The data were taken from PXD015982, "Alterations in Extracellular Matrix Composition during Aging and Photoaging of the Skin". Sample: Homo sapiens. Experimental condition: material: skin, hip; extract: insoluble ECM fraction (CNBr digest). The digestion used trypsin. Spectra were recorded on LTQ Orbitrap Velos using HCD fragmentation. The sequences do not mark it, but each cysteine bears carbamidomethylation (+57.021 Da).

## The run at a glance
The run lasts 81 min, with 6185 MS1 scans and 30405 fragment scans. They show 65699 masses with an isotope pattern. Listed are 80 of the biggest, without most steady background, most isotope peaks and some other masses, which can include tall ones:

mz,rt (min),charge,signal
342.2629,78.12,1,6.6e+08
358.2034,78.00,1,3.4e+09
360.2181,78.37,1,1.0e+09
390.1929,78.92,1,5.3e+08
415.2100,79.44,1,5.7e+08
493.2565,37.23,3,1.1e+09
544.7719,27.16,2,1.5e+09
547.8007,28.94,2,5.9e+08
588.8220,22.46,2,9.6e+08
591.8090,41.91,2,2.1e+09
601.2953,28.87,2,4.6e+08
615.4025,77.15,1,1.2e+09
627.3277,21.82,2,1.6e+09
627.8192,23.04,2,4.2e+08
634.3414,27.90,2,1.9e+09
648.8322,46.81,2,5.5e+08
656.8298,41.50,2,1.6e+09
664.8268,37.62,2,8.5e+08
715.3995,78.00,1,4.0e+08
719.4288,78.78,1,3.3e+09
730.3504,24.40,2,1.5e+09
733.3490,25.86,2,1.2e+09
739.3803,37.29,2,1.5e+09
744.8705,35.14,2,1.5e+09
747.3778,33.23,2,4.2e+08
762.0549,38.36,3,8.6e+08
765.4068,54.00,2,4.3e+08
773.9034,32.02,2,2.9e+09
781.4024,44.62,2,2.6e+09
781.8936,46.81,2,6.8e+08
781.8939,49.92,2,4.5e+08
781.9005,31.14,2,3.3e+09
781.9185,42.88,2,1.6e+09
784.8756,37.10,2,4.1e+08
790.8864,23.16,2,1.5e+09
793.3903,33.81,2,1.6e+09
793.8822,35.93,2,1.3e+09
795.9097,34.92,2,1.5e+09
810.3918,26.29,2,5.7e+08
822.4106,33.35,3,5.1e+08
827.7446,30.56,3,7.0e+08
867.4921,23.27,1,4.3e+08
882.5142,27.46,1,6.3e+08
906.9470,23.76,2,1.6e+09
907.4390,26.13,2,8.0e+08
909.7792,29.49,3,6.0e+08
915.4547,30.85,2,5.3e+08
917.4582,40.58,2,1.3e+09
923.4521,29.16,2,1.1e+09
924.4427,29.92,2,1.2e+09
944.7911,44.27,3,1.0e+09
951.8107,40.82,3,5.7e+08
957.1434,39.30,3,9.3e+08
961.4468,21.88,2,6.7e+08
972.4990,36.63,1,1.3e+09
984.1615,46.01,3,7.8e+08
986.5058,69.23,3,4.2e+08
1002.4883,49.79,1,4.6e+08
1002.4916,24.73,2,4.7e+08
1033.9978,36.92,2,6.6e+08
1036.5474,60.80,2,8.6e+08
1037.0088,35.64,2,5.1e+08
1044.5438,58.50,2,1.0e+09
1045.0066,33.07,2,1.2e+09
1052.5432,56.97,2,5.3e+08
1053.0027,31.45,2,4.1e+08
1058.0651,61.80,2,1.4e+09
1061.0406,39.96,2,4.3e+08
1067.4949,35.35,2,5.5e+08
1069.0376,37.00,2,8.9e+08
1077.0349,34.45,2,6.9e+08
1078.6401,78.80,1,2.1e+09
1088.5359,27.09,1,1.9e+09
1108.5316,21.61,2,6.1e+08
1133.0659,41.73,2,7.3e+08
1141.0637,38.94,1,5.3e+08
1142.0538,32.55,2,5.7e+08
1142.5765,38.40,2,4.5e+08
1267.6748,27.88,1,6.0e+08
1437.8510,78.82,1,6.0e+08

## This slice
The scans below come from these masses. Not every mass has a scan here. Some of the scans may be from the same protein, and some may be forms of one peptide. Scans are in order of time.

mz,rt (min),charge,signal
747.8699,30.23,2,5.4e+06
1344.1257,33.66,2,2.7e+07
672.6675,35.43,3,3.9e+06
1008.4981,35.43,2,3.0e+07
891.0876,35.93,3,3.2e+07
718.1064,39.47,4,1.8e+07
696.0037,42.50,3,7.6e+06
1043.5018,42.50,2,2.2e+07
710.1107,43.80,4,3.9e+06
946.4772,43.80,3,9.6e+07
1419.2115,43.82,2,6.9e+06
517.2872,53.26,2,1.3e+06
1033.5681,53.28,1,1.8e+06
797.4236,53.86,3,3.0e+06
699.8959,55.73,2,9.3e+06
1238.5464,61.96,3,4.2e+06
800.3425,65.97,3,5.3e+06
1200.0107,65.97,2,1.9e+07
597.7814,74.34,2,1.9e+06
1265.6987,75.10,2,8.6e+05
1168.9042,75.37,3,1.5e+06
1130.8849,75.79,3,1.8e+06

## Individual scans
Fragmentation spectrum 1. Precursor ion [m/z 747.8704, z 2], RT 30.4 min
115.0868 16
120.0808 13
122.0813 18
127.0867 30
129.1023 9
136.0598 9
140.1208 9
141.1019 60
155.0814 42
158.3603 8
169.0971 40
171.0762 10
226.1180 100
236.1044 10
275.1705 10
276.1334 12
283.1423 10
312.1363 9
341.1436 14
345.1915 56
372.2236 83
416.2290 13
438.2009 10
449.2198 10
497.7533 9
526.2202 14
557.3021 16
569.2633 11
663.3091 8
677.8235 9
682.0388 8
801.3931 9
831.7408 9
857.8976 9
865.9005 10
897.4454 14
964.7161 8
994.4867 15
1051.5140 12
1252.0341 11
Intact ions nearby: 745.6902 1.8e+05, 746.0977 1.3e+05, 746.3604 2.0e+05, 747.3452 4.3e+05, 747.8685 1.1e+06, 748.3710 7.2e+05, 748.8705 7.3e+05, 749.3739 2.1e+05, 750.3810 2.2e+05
Interpretation: PAGFAGPPGADGQPGAK (prob. 99%)
What each peak is: 275.17: y(3), 372.22: y(4), 557.30: y(6), 897.45: y(10), 449.22: y(10)^2+, 994.49: y(11), 497.75: y(11)^2+, 1051.51: y(12), 169.10: b(2), 226.12: b(3), 129.10: y(1)-H2O, 141.10: a(2), 127.09: int. GP-CO, 155.08: int. GP, 276.13: int. AGF, 283.14: int. GQP, 341.14: int. PGAD, 438.20: int. PPGAD, 526.22: int. PGADGQ, 120.08: Imm-F

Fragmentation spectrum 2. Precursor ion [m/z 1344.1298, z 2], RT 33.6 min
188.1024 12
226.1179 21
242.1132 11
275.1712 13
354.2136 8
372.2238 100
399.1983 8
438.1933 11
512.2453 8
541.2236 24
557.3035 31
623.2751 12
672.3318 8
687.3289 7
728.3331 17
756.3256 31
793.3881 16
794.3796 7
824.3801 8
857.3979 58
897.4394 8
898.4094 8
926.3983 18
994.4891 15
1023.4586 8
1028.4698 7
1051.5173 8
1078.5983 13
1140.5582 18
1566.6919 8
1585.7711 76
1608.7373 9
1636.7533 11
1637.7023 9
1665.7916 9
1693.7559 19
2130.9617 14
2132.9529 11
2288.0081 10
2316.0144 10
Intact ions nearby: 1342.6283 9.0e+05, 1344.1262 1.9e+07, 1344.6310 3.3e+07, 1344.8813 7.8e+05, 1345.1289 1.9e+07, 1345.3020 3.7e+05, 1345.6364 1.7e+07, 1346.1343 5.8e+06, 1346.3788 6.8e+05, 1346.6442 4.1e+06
Interpretation: GAP[Oxidation]GDRGEP[Oxidation]GPP[Oxidation]GPAGFAGPPGADGQPGAK (prob. 35%)
What each peak is: 275.17: y(3), 372.22: y(4), 557.30: y(6), 672.33: y(7), 897.44: y(10), 994.49: y(11), 1051.52: y(12), 242.11: b(3), 756.33: b(8), 926.40: b(10), 1023.46: b(11), 1693.76: b(19), 2130.96: b(24), 2316.01: b(26), 354.21: y(4)-H2O, 728.33: a(8), 898.41: a(10), 2288.01: a(26), 226.12: int. QP, 438.19: int. P[Oxidation]GPP[Oxidation]G

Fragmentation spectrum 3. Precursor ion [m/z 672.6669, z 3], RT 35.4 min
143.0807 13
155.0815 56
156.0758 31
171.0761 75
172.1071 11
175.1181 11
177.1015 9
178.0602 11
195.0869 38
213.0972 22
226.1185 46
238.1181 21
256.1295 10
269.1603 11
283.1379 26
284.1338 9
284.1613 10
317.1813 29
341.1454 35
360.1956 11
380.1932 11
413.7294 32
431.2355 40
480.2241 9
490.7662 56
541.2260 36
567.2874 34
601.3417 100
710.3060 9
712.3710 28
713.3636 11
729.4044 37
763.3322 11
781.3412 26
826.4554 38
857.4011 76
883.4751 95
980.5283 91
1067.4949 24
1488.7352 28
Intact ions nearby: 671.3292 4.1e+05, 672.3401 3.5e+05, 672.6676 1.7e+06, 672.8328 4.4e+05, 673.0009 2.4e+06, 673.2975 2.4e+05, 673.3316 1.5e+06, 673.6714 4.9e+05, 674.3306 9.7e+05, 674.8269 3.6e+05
Interpretation: SPGADGPAGAPGTPGPQGIAGQR (prob. 90%)
What each peak is: 175.12: y(1), 360.20: y(3), 431.24: y(4), 601.34: y(6), 729.40: y(7), 826.46: y(8), 413.73: y(8)^2+, 883.48: y(9), 980.53: y(10), 490.77: y(10)^2+, 710.31: b(9), 781.34: b(10), 712.37: y(7)-NH3, 763.33: b(10)-H2O, 155.08: int. PG, 226.12: int. PQ, 238.12: int. PGT-H2O, 256.13: int. PGT, 283.14: int. GPQ, 341.15: int. PGAD, 380.19: int. PGPQ, 713.36: y(7)-NH3 isotope

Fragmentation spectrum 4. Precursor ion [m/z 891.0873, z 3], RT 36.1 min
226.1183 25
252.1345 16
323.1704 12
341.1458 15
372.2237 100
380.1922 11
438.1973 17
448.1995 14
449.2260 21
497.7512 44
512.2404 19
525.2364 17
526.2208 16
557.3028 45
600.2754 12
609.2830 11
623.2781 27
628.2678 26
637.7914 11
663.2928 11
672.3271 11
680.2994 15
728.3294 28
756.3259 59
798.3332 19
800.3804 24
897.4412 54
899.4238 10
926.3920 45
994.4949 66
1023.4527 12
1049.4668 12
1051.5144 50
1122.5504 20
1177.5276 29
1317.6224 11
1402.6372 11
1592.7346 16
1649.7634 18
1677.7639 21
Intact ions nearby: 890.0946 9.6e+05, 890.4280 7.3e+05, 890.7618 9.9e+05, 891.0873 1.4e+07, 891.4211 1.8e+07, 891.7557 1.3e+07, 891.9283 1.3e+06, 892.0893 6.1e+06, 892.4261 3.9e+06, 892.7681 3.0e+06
Interpretation: unidentified

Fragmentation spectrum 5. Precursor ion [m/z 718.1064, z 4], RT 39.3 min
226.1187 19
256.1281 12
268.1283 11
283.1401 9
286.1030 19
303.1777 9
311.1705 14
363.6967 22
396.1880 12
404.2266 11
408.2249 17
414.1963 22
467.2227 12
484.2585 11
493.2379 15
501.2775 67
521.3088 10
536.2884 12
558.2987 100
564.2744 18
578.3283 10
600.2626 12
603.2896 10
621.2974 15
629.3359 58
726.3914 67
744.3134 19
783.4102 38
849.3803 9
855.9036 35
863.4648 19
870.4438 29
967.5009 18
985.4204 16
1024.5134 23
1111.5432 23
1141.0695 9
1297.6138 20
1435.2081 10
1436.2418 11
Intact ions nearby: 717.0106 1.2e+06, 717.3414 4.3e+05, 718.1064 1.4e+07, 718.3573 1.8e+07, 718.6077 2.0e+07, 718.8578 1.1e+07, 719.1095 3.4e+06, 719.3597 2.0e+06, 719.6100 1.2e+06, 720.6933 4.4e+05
Interpretation: GLTGPIGPP[Oxidation]GPAGAP[Oxidation]GDKGESGPSGPAGPTGAR (prob. 35%)
What each peak is: 303.18: y(3), 404.23: y(4), 501.28: y(5), 558.30: y(6), 629.34: y(7), 726.39: y(8), 363.70: y(8)^2+, 783.41: y(9), 870.44: y(10), 967.50: y(11), 484.26: y(11)^2+, 1024.51: y(12), 1111.54: y(13), 1297.61: y(15), 855.90: y(19)^2+, 863.46: b(10), 311.17: b(4)-H2O, 408.22: b(5)-H2O, 521.31: b(6)-H2O, 578.33: b(7)-H2O, 1435.21: precursor^2+, 226.12: int. GPA, 256.13: int. TGP, 268.13: int. GPP[Oxidation], 283.14: int. GPAG, 286.10: int. P[Oxidation]GD, 396.19: int. P[Oxidation]GPAG, 414.20: int. P[Oxidation]GDK, 467.22: int. P[Oxidation]GPAGA, 493.24: int. PP[Oxidation]GPAG, 600.26: int. P[Oxidation]GDKGE

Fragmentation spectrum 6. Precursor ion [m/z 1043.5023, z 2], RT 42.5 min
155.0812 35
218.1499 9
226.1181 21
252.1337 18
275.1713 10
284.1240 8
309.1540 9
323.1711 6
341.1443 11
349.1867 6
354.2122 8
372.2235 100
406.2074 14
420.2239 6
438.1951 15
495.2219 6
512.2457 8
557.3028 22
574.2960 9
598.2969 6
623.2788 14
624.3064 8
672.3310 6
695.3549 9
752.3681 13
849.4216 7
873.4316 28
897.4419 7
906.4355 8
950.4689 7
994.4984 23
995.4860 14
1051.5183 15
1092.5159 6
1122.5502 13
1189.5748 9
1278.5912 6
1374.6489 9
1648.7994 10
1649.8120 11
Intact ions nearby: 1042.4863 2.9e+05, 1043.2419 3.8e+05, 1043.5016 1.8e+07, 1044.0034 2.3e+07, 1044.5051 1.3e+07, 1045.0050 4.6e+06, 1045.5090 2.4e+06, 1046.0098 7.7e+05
Relative to scan 1, the neutral mass is about 591.26 Da heavier. Recurring here: that scan's y(3), y(4), y(6), y(10), y(11) and y(12).
Interpretation: GEPGPPGPAGFAGPPGADGQPGAK (prob. 99%)
What each peak is: 218.15: y(2), 275.17: y(3), 372.22: y(4), 557.30: y(6), 672.33: y(7), 897.44: y(10), 994.50: y(11), 1051.52: y(12), 1122.55: y(13), 1648.80: y(19), 873.43: y(20)^2+, 950.47: y(22)^2+, 284.12: b(3), 341.14: b(4), 438.20: b(5), 1092.52: b(13), 1189.57: b(14), 354.21: y(4)-H2O, 155.08: int. PG, 226.12: int. QP, 252.13: int. PGP, 309.15: int. GPPG, 323.17: int. PGPA, 349.19: int. PGPP, 406.21: int. PGPPG, 420.22: int. PPGPA, 495.22: int. PPGADG, 995.49: y(11) isotope, 1649.81: y(19) isotope

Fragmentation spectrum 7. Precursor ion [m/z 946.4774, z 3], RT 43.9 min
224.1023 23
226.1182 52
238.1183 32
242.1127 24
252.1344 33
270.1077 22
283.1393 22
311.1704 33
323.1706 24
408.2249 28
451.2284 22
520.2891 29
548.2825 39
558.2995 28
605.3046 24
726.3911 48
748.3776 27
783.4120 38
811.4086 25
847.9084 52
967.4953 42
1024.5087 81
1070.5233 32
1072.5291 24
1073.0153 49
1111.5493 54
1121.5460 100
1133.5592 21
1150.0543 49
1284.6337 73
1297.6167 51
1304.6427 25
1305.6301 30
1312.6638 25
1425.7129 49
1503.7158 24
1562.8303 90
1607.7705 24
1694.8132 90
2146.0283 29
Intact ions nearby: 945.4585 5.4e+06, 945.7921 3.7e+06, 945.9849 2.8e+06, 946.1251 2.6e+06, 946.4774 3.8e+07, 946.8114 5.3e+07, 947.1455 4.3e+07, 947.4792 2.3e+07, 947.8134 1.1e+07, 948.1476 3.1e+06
Interpretation: GLTGPIGPPGPAGAPGDKGESGPSGPAGPTGAR (prob. 90%)
What each peak is: 558.30: y(6), 726.39: y(8), 783.41: y(9), 967.50: y(11), 1024.51: y(12), 1111.55: y(13), 1297.62: y(15), 1425.71: y(16), 1694.81: y(19), 847.91: y(19)^2+, 1073.02: y(25)^2+, 1121.55: y(26)^2+, 1150.05: y(27)^2+, 311.17: b(4)-H2O, 408.22: b(5)-H2O, 224.10: int. SGP-H2O, 226.12: int. GPA, 242.11: int. SGP, 252.13: int. GPP, 270.11: int. PGD, 283.14: int. GPAG, 323.17: int. PGPA, 451.23: int. PGPAGA

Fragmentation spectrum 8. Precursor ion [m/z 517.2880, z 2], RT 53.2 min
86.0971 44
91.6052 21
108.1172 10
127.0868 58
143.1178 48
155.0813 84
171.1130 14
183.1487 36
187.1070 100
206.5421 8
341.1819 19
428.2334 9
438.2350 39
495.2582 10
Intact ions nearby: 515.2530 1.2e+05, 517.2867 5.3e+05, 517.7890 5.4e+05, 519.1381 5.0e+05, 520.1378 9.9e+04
Interpretation: GLTGPIGPPGPA (prob. 90%)
What each peak is: 187.11: y(2), 341.18: y(4), 438.24: y(5), 495.26: y(6), 171.11: b(2), 143.12: a(2), 127.09: int. GP-CO, 155.08: int. GP, 86.10: Imm-L/I

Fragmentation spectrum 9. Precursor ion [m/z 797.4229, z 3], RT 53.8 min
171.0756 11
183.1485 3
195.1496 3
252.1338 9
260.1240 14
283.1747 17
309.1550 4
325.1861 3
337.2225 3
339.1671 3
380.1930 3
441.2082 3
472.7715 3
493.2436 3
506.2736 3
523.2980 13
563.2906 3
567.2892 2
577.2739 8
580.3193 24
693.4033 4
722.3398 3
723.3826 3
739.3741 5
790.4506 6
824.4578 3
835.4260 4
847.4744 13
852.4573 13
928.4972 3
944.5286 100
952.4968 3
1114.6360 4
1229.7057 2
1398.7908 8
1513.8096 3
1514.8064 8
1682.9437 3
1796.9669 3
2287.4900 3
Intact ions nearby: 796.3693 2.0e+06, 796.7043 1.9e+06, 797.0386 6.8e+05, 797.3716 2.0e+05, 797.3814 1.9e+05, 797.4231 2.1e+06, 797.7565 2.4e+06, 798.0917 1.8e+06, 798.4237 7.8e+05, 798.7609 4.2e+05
Interpretation: GPPGSAGAPGKDGLNGLPGPIGPPGPR (prob. 90%)
What each peak is: 523.30: y(5), 580.32: y(6), 693.40: y(7), 790.45: y(8), 847.47: y(9), 944.53: y(10), 472.77: y(10)^2+, 1114.64: y(12), 1398.79: y(15), 1513.81: y(16), 252.13: b(3), 309.16: b(4), 506.27: y(5)-NH3, 563.29: y(6)-NH3, 577.27: b(8)-H2O, 283.17: int. PGK, 325.19: int. GLPG, 339.17: int. PPGS, 441.21: int. PGSAGA

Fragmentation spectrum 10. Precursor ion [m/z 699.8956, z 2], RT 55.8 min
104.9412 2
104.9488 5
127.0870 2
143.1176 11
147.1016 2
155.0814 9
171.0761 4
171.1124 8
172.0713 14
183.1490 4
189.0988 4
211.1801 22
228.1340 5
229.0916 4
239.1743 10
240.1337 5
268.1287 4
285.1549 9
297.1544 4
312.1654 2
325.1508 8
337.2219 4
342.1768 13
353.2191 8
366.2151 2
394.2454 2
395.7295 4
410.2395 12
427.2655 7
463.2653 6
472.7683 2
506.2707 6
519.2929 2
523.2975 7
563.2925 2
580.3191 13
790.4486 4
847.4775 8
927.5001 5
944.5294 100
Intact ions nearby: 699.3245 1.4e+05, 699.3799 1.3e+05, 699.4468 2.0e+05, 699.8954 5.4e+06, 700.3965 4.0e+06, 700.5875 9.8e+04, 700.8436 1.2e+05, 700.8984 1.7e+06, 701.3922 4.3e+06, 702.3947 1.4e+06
Against scan 9, this peptide measures about 991.47 Da lighter. The peaks in common include that scan's y(5), y(6), y(8), y(9), y(10) and y(10)^2+.
Interpretation: GLNGLPGPIGPPGPR (prob. 99%)
What each peak is: 523.30: y(5), 580.32: y(6), 790.45: y(8), 395.73: y(8)^2+, 847.48: y(9), 944.53: y(10), 472.77: y(10)^2+, 171.11: b(2), 285.15: b(3), 342.18: b(4), 312.17: y(3)-NH3, 506.27: y(5)-NH3, 563.29: y(6)-NH3, 927.50: y(10)-NH3, 268.13: b(3)-NH3, 325.15: b(4)-NH3, 143.12: a(2), 127.09: int. PG-CO, 155.08: int. PG, 172.07: int. NG, 228.13: int. LN, 519.29: int. PGPIGP

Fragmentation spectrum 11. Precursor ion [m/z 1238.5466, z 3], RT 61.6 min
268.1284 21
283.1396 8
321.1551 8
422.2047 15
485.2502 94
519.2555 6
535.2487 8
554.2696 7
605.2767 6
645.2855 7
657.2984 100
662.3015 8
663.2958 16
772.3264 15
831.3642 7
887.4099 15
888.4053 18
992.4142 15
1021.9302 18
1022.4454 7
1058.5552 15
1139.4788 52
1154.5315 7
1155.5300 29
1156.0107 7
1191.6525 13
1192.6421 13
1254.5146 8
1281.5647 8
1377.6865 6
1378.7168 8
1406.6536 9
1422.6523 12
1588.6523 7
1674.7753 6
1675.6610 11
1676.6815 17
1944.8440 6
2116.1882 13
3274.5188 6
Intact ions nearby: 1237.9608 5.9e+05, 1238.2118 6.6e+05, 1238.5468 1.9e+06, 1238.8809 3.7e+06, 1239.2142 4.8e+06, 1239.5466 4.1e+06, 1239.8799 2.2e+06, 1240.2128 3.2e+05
Interpretation: GPQGHQGPAGP[Oxidation]PGPP[Oxidation]GPPGPP[Oxidation]GVSGGGYDFGYDGDFYR (prob. 10%); GPQGHQGPAGPP[Oxidation]GPPGP[Oxidation]PGPP[Oxidation]GVSGGGYDFGYDGDFYR (prob. 10%); GPQGHQGPAGP[Oxidation]PGPPGPP[Oxidation]GPP[Oxidation]GVSGGGYDFGYDGDFYR (prob. 10%)
What each peak is under the best match: 485.25: y(3), 657.30: y(5), 772.33: y(6), 992.41: y(8), 1139.48: y(9), 1254.51: y(10), 1675.66: y(15), 283.14: b(3), 605.28: b(6), 662.30: b(7), 887.41: b(10), 1154.53: b(13), 321.16: y(2)-NH3, 268.13: int. GP[Oxidation]P, 422.20: int. PGPP[Oxidation]G, 519.26: int. PGPP[Oxidation]GP, 535.25: int. P[Oxidation]PGPP[Oxidation]G, 1676.68: y(15) isotope

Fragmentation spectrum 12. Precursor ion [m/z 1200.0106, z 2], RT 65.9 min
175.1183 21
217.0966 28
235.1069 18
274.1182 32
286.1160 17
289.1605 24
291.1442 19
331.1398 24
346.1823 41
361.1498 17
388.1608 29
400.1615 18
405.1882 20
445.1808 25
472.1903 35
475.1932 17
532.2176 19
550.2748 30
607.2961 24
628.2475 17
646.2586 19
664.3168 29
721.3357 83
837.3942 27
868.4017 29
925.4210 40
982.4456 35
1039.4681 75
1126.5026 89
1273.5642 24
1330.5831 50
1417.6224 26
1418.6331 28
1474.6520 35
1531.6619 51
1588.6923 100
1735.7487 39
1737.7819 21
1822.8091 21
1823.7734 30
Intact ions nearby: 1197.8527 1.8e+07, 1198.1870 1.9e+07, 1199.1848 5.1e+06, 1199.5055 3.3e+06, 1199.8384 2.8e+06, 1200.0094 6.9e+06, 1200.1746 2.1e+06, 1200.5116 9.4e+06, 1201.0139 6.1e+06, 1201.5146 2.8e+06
Interpretation: GGGFGGGSSFGGGSGFSGGGFGGGGFGGGR (prob. 99%)
What each peak is: 175.12: y(1), 289.16: y(3), 346.18: y(4), 550.27: y(6), 607.30: y(7), 664.32: y(8), 721.34: y(9), 868.40: y(10), 925.42: y(11), 982.45: y(12), 1039.47: y(13), 1126.50: y(14), 1330.58: y(16), 1588.69: y(20), 1822.81: y(22), 1531.66: b(20), 1735.75: b(22), 472.19: b(7)-H2O, 646.26: b(9)-H2O, 217.10: int. SF-H2O, 235.11: int. SF

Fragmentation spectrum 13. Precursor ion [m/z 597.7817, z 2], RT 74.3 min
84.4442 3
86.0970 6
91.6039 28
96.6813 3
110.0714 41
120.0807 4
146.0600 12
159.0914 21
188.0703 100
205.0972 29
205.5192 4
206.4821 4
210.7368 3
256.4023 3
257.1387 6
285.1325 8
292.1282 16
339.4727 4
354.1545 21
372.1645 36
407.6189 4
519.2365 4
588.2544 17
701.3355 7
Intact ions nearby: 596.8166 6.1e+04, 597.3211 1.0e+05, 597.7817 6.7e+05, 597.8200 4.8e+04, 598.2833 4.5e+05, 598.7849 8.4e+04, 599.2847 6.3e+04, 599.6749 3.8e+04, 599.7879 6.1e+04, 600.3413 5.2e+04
Interpretation: SFHFSLPSSW (prob. 90%)
What each peak is: 205.10: y(1), 292.13: y(2), 372.16: b(3), 519.24: b(4), 354.15: b(3)-H2O, 588.25: b(5)-H2O, 701.34: b(6)-H2O, 257.14: int. FH-CO, 285.13: int. FH, 86.10: Imm-L/I, 110.07: Imm-H, 120.08: Imm-F, 159.09: Imm-W

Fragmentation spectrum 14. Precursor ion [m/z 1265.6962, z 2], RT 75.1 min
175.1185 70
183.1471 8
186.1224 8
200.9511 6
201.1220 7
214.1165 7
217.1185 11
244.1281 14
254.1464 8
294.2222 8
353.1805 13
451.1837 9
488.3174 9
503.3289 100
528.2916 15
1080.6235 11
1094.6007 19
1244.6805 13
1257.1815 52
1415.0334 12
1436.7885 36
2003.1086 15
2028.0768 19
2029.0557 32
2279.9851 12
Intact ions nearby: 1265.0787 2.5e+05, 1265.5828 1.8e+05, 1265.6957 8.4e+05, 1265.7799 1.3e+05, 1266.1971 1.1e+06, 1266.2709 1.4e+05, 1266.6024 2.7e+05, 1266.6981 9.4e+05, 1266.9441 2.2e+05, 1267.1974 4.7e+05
Interpretation: NVGTRPINLEPIFQGYIDSLKR (prob. 60%)
What each peak is: 175.12: y(1), 503.33: y(4), 1436.79: y(12), 2003.11: y(17), 214.12: b(2), 528.29: b(5), 1094.60: b(10), 2028.08: b(18), 186.12: a(2), 1257.18: precursor-NH3^2+, 201.12: int. SL, 2029.06: b(18) isotope

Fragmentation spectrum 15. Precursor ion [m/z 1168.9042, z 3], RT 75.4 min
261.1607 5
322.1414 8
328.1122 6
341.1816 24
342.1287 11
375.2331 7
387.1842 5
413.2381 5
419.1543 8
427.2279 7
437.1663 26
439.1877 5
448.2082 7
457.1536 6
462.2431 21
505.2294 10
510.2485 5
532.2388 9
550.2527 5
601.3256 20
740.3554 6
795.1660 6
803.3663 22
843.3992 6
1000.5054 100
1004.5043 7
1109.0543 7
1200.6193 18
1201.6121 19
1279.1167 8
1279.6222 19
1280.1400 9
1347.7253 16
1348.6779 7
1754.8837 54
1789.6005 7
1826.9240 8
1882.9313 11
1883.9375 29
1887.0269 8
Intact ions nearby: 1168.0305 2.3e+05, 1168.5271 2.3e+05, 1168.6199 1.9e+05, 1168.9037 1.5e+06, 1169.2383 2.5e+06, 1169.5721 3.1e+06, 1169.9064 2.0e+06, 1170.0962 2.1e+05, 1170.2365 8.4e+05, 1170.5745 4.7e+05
Interpretation: GYTDILAVDPDEPVHGAPFYFSLPNTSPEISR (prob. 90%)
What each peak is: 375.23: y(3), 601.33: y(5), 1000.51: y(9), 1200.62: y(11), 1347.73: y(12), 1754.88: y(15), 1882.93: y(17), 1279.12: y(23)^2+, 322.14: b(3), 437.17: b(4), 550.25: b(5), 419.15: b(4)-H2O, 532.24: b(5)-H2O, 328.11: int. DPD, 342.13: int. PDE, 413.24: int. DILA, 439.19: int. PDEP, 457.15: int. DPDE, 462.24: int. PVHGA, 1201.61: y(11) isotope, 1279.62: y(23)^2+ isotope, 1280.14: y(23)^2+ 2nd isotope

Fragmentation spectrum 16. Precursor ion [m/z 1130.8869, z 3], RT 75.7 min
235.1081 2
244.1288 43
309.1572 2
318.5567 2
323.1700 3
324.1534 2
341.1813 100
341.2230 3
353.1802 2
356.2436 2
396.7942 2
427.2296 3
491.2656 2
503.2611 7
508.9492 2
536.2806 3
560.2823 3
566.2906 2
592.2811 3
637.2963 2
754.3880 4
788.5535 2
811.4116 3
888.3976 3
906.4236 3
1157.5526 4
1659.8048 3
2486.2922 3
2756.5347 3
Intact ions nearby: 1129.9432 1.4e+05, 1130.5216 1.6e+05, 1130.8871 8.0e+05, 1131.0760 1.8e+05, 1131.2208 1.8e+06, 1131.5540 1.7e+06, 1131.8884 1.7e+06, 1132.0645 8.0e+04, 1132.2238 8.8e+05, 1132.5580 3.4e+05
Interpretation: TGDAGPVGPPGPPGPPGPPGPPSAGFDFSFLPQPPQ (prob. 60%)
What each peak is: 244.13: y(2), 341.18: y(3), 566.29: y(5), 906.42: b(11), 1157.55: b(14), 1659.80: b(20), 323.17: y(3)-H2O, 324.15: y(3)-NH3, 637.30: b(8)-H2O, 235.11: int. FS, 309.16: int. GPPG, 353.18: int. PPSA, 503.26: int. PPGPPG

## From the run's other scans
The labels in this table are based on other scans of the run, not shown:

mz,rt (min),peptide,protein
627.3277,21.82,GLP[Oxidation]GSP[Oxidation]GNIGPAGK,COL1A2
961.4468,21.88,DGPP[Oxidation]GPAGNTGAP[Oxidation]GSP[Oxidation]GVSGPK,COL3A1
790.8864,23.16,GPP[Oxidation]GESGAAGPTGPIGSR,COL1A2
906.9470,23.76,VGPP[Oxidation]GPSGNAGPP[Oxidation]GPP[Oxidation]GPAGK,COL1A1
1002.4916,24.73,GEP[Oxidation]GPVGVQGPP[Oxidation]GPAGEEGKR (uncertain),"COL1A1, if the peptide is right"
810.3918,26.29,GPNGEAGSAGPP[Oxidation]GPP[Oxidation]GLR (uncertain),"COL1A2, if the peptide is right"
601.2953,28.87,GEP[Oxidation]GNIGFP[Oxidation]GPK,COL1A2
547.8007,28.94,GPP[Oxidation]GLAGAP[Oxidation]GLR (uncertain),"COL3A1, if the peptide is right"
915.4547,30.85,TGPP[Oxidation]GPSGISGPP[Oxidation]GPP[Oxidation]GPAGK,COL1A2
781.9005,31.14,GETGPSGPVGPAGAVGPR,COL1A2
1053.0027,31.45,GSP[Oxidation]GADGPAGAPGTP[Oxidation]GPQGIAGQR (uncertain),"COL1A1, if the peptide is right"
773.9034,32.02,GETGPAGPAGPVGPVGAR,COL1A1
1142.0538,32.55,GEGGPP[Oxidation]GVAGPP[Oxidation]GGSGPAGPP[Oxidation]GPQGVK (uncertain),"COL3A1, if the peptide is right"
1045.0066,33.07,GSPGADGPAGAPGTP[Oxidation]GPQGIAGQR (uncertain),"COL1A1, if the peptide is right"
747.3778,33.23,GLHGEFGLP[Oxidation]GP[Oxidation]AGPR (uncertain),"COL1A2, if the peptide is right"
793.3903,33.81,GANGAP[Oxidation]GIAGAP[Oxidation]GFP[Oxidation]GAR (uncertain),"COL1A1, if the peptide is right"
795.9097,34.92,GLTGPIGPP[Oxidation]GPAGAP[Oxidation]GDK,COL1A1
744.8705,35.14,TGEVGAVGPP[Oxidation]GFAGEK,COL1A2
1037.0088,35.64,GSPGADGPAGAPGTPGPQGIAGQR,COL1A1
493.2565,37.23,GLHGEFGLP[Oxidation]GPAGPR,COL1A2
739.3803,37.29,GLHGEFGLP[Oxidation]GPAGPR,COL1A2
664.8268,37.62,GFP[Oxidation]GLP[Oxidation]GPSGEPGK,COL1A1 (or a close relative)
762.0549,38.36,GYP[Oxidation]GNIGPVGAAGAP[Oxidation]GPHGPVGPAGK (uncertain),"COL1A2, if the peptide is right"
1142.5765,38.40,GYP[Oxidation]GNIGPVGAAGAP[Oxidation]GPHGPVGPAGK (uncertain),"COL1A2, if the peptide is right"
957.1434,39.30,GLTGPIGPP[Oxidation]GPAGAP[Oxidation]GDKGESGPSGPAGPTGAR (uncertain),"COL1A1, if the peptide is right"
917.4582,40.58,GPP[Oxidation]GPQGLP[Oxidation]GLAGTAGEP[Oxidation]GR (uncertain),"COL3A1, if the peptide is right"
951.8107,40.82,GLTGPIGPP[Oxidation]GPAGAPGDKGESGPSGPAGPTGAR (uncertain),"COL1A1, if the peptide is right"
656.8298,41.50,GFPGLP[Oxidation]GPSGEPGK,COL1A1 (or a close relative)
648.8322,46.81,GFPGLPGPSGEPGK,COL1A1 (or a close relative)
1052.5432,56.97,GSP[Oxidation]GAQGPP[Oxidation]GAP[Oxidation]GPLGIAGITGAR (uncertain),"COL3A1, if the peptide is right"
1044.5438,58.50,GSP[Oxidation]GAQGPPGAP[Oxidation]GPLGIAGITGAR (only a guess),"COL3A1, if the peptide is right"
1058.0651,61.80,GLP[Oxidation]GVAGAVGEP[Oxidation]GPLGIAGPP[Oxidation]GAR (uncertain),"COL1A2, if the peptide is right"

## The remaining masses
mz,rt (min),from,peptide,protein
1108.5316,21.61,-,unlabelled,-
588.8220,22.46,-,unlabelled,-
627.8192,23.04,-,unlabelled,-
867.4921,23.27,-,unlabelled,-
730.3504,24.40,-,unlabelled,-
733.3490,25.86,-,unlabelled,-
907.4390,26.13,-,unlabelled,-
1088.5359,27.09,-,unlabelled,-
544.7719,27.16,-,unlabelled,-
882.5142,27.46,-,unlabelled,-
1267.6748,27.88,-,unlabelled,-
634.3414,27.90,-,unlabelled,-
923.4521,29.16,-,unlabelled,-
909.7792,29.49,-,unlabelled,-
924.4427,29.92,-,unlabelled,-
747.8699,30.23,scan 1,PAGFAGPPGADGQPGAK,COL1A1 (or a close relative)
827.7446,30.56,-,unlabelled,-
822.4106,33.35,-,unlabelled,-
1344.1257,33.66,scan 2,GAP[Oxidation]GDRGEP[Oxidation]GPP[Oxidation]GPAGFAGPPGADGQPGAK (only a guess),"COL1A1, if the peptide is right"
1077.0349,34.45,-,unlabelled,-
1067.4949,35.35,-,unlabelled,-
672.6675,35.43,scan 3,SPGADGPAGAPGTPGPQGIAGQR,COL1A1
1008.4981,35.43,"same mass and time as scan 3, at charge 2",SPGADGPAGAPGTPGPQGIAGQR,COL1A1
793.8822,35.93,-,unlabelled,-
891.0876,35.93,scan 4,unlabelled,-
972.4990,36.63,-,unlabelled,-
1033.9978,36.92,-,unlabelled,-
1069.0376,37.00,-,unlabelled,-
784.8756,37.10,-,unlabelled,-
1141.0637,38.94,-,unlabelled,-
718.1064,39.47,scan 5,GLTGPIGPP[Oxidation]GPAGAP[Oxidation]GDKGESGPSGPAGPTGAR (only a guess),"COL1A1, if the peptide is right"
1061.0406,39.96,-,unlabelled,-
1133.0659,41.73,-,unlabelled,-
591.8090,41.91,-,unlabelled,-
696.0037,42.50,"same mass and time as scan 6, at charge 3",GEPGPPGPAGFAGPPGADGQPGAK,COL1A1
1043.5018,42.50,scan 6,GEPGPPGPAGFAGPPGADGQPGAK,COL1A1
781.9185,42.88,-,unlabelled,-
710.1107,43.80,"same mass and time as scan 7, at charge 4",GLTGPIGPPGPAGAPGDKGESGPSGPAGPTGAR,COL1A1
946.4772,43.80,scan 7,GLTGPIGPPGPAGAPGDKGESGPSGPAGPTGAR,COL1A1
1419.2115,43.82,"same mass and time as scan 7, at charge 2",GLTGPIGPPGPAGAPGDKGESGPSGPAGPTGAR,COL1A1
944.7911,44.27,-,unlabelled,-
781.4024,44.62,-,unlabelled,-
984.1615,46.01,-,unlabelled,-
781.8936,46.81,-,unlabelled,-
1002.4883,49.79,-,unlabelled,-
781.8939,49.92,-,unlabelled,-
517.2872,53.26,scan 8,GLTGPIGPPGPA,COL1A1 (or a close relative)
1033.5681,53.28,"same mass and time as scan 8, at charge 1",GLTGPIGPPGPA,COL1A1 (or a close relative)
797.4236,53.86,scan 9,GPPGSAGAPGKDGLNGLPGPIGPPGPR,COL1A1
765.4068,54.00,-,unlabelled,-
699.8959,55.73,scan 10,GLNGLPGPIGPPGPR,COL1A1
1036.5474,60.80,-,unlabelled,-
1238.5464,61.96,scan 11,GPQGHQGPAGP[Oxidation]PGPP[Oxidation]GPPGPP[Oxidation]GVSGGGYDFGYDGDFYR (only a guess),"COL1A2, if the peptide is right"
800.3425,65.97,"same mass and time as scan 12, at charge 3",GGGFGGGSSFGGGSGFSGGGFGGGGFGGGR,KRT2 (or a close relative)
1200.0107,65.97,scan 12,GGGFGGGSSFGGGSGFSGGGFGGGGFGGGR,KRT2 (or a close relative)
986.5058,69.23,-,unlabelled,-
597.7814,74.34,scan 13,SFHFSLPSSW,CD55
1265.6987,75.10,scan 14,NVGTRPINLEPIFQGYIDSLKR (uncertain),"KRT2 (or a close relative), if the peptide is right"
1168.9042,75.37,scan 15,GYTDILAVDPDEPVHGAPFYFSLPNTSPEISR,DSC3
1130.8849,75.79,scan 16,TGDAGPVGPPGPPGPPGPPGPPSAGFDFSFLPQPPQ (uncertain),"COL1A1, if the peptide is right"
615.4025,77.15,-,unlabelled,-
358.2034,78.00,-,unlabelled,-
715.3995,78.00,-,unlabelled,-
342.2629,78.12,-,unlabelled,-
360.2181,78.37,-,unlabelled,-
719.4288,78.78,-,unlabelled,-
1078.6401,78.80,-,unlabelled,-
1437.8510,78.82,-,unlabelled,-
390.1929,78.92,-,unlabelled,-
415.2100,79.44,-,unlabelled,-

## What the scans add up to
- Scans 1, 3, 6, 7, 8, 9 and 10: 7 peptides of Collagen alpha-1(I) chain (COL1A1, P02452). These scans cover residues 764-796, 803-826, 936-958 and 1142-1168 of its 1464 residues. 2 of the peptides could also come from a close relative. Scans 2, 5 and 16 may belong here too.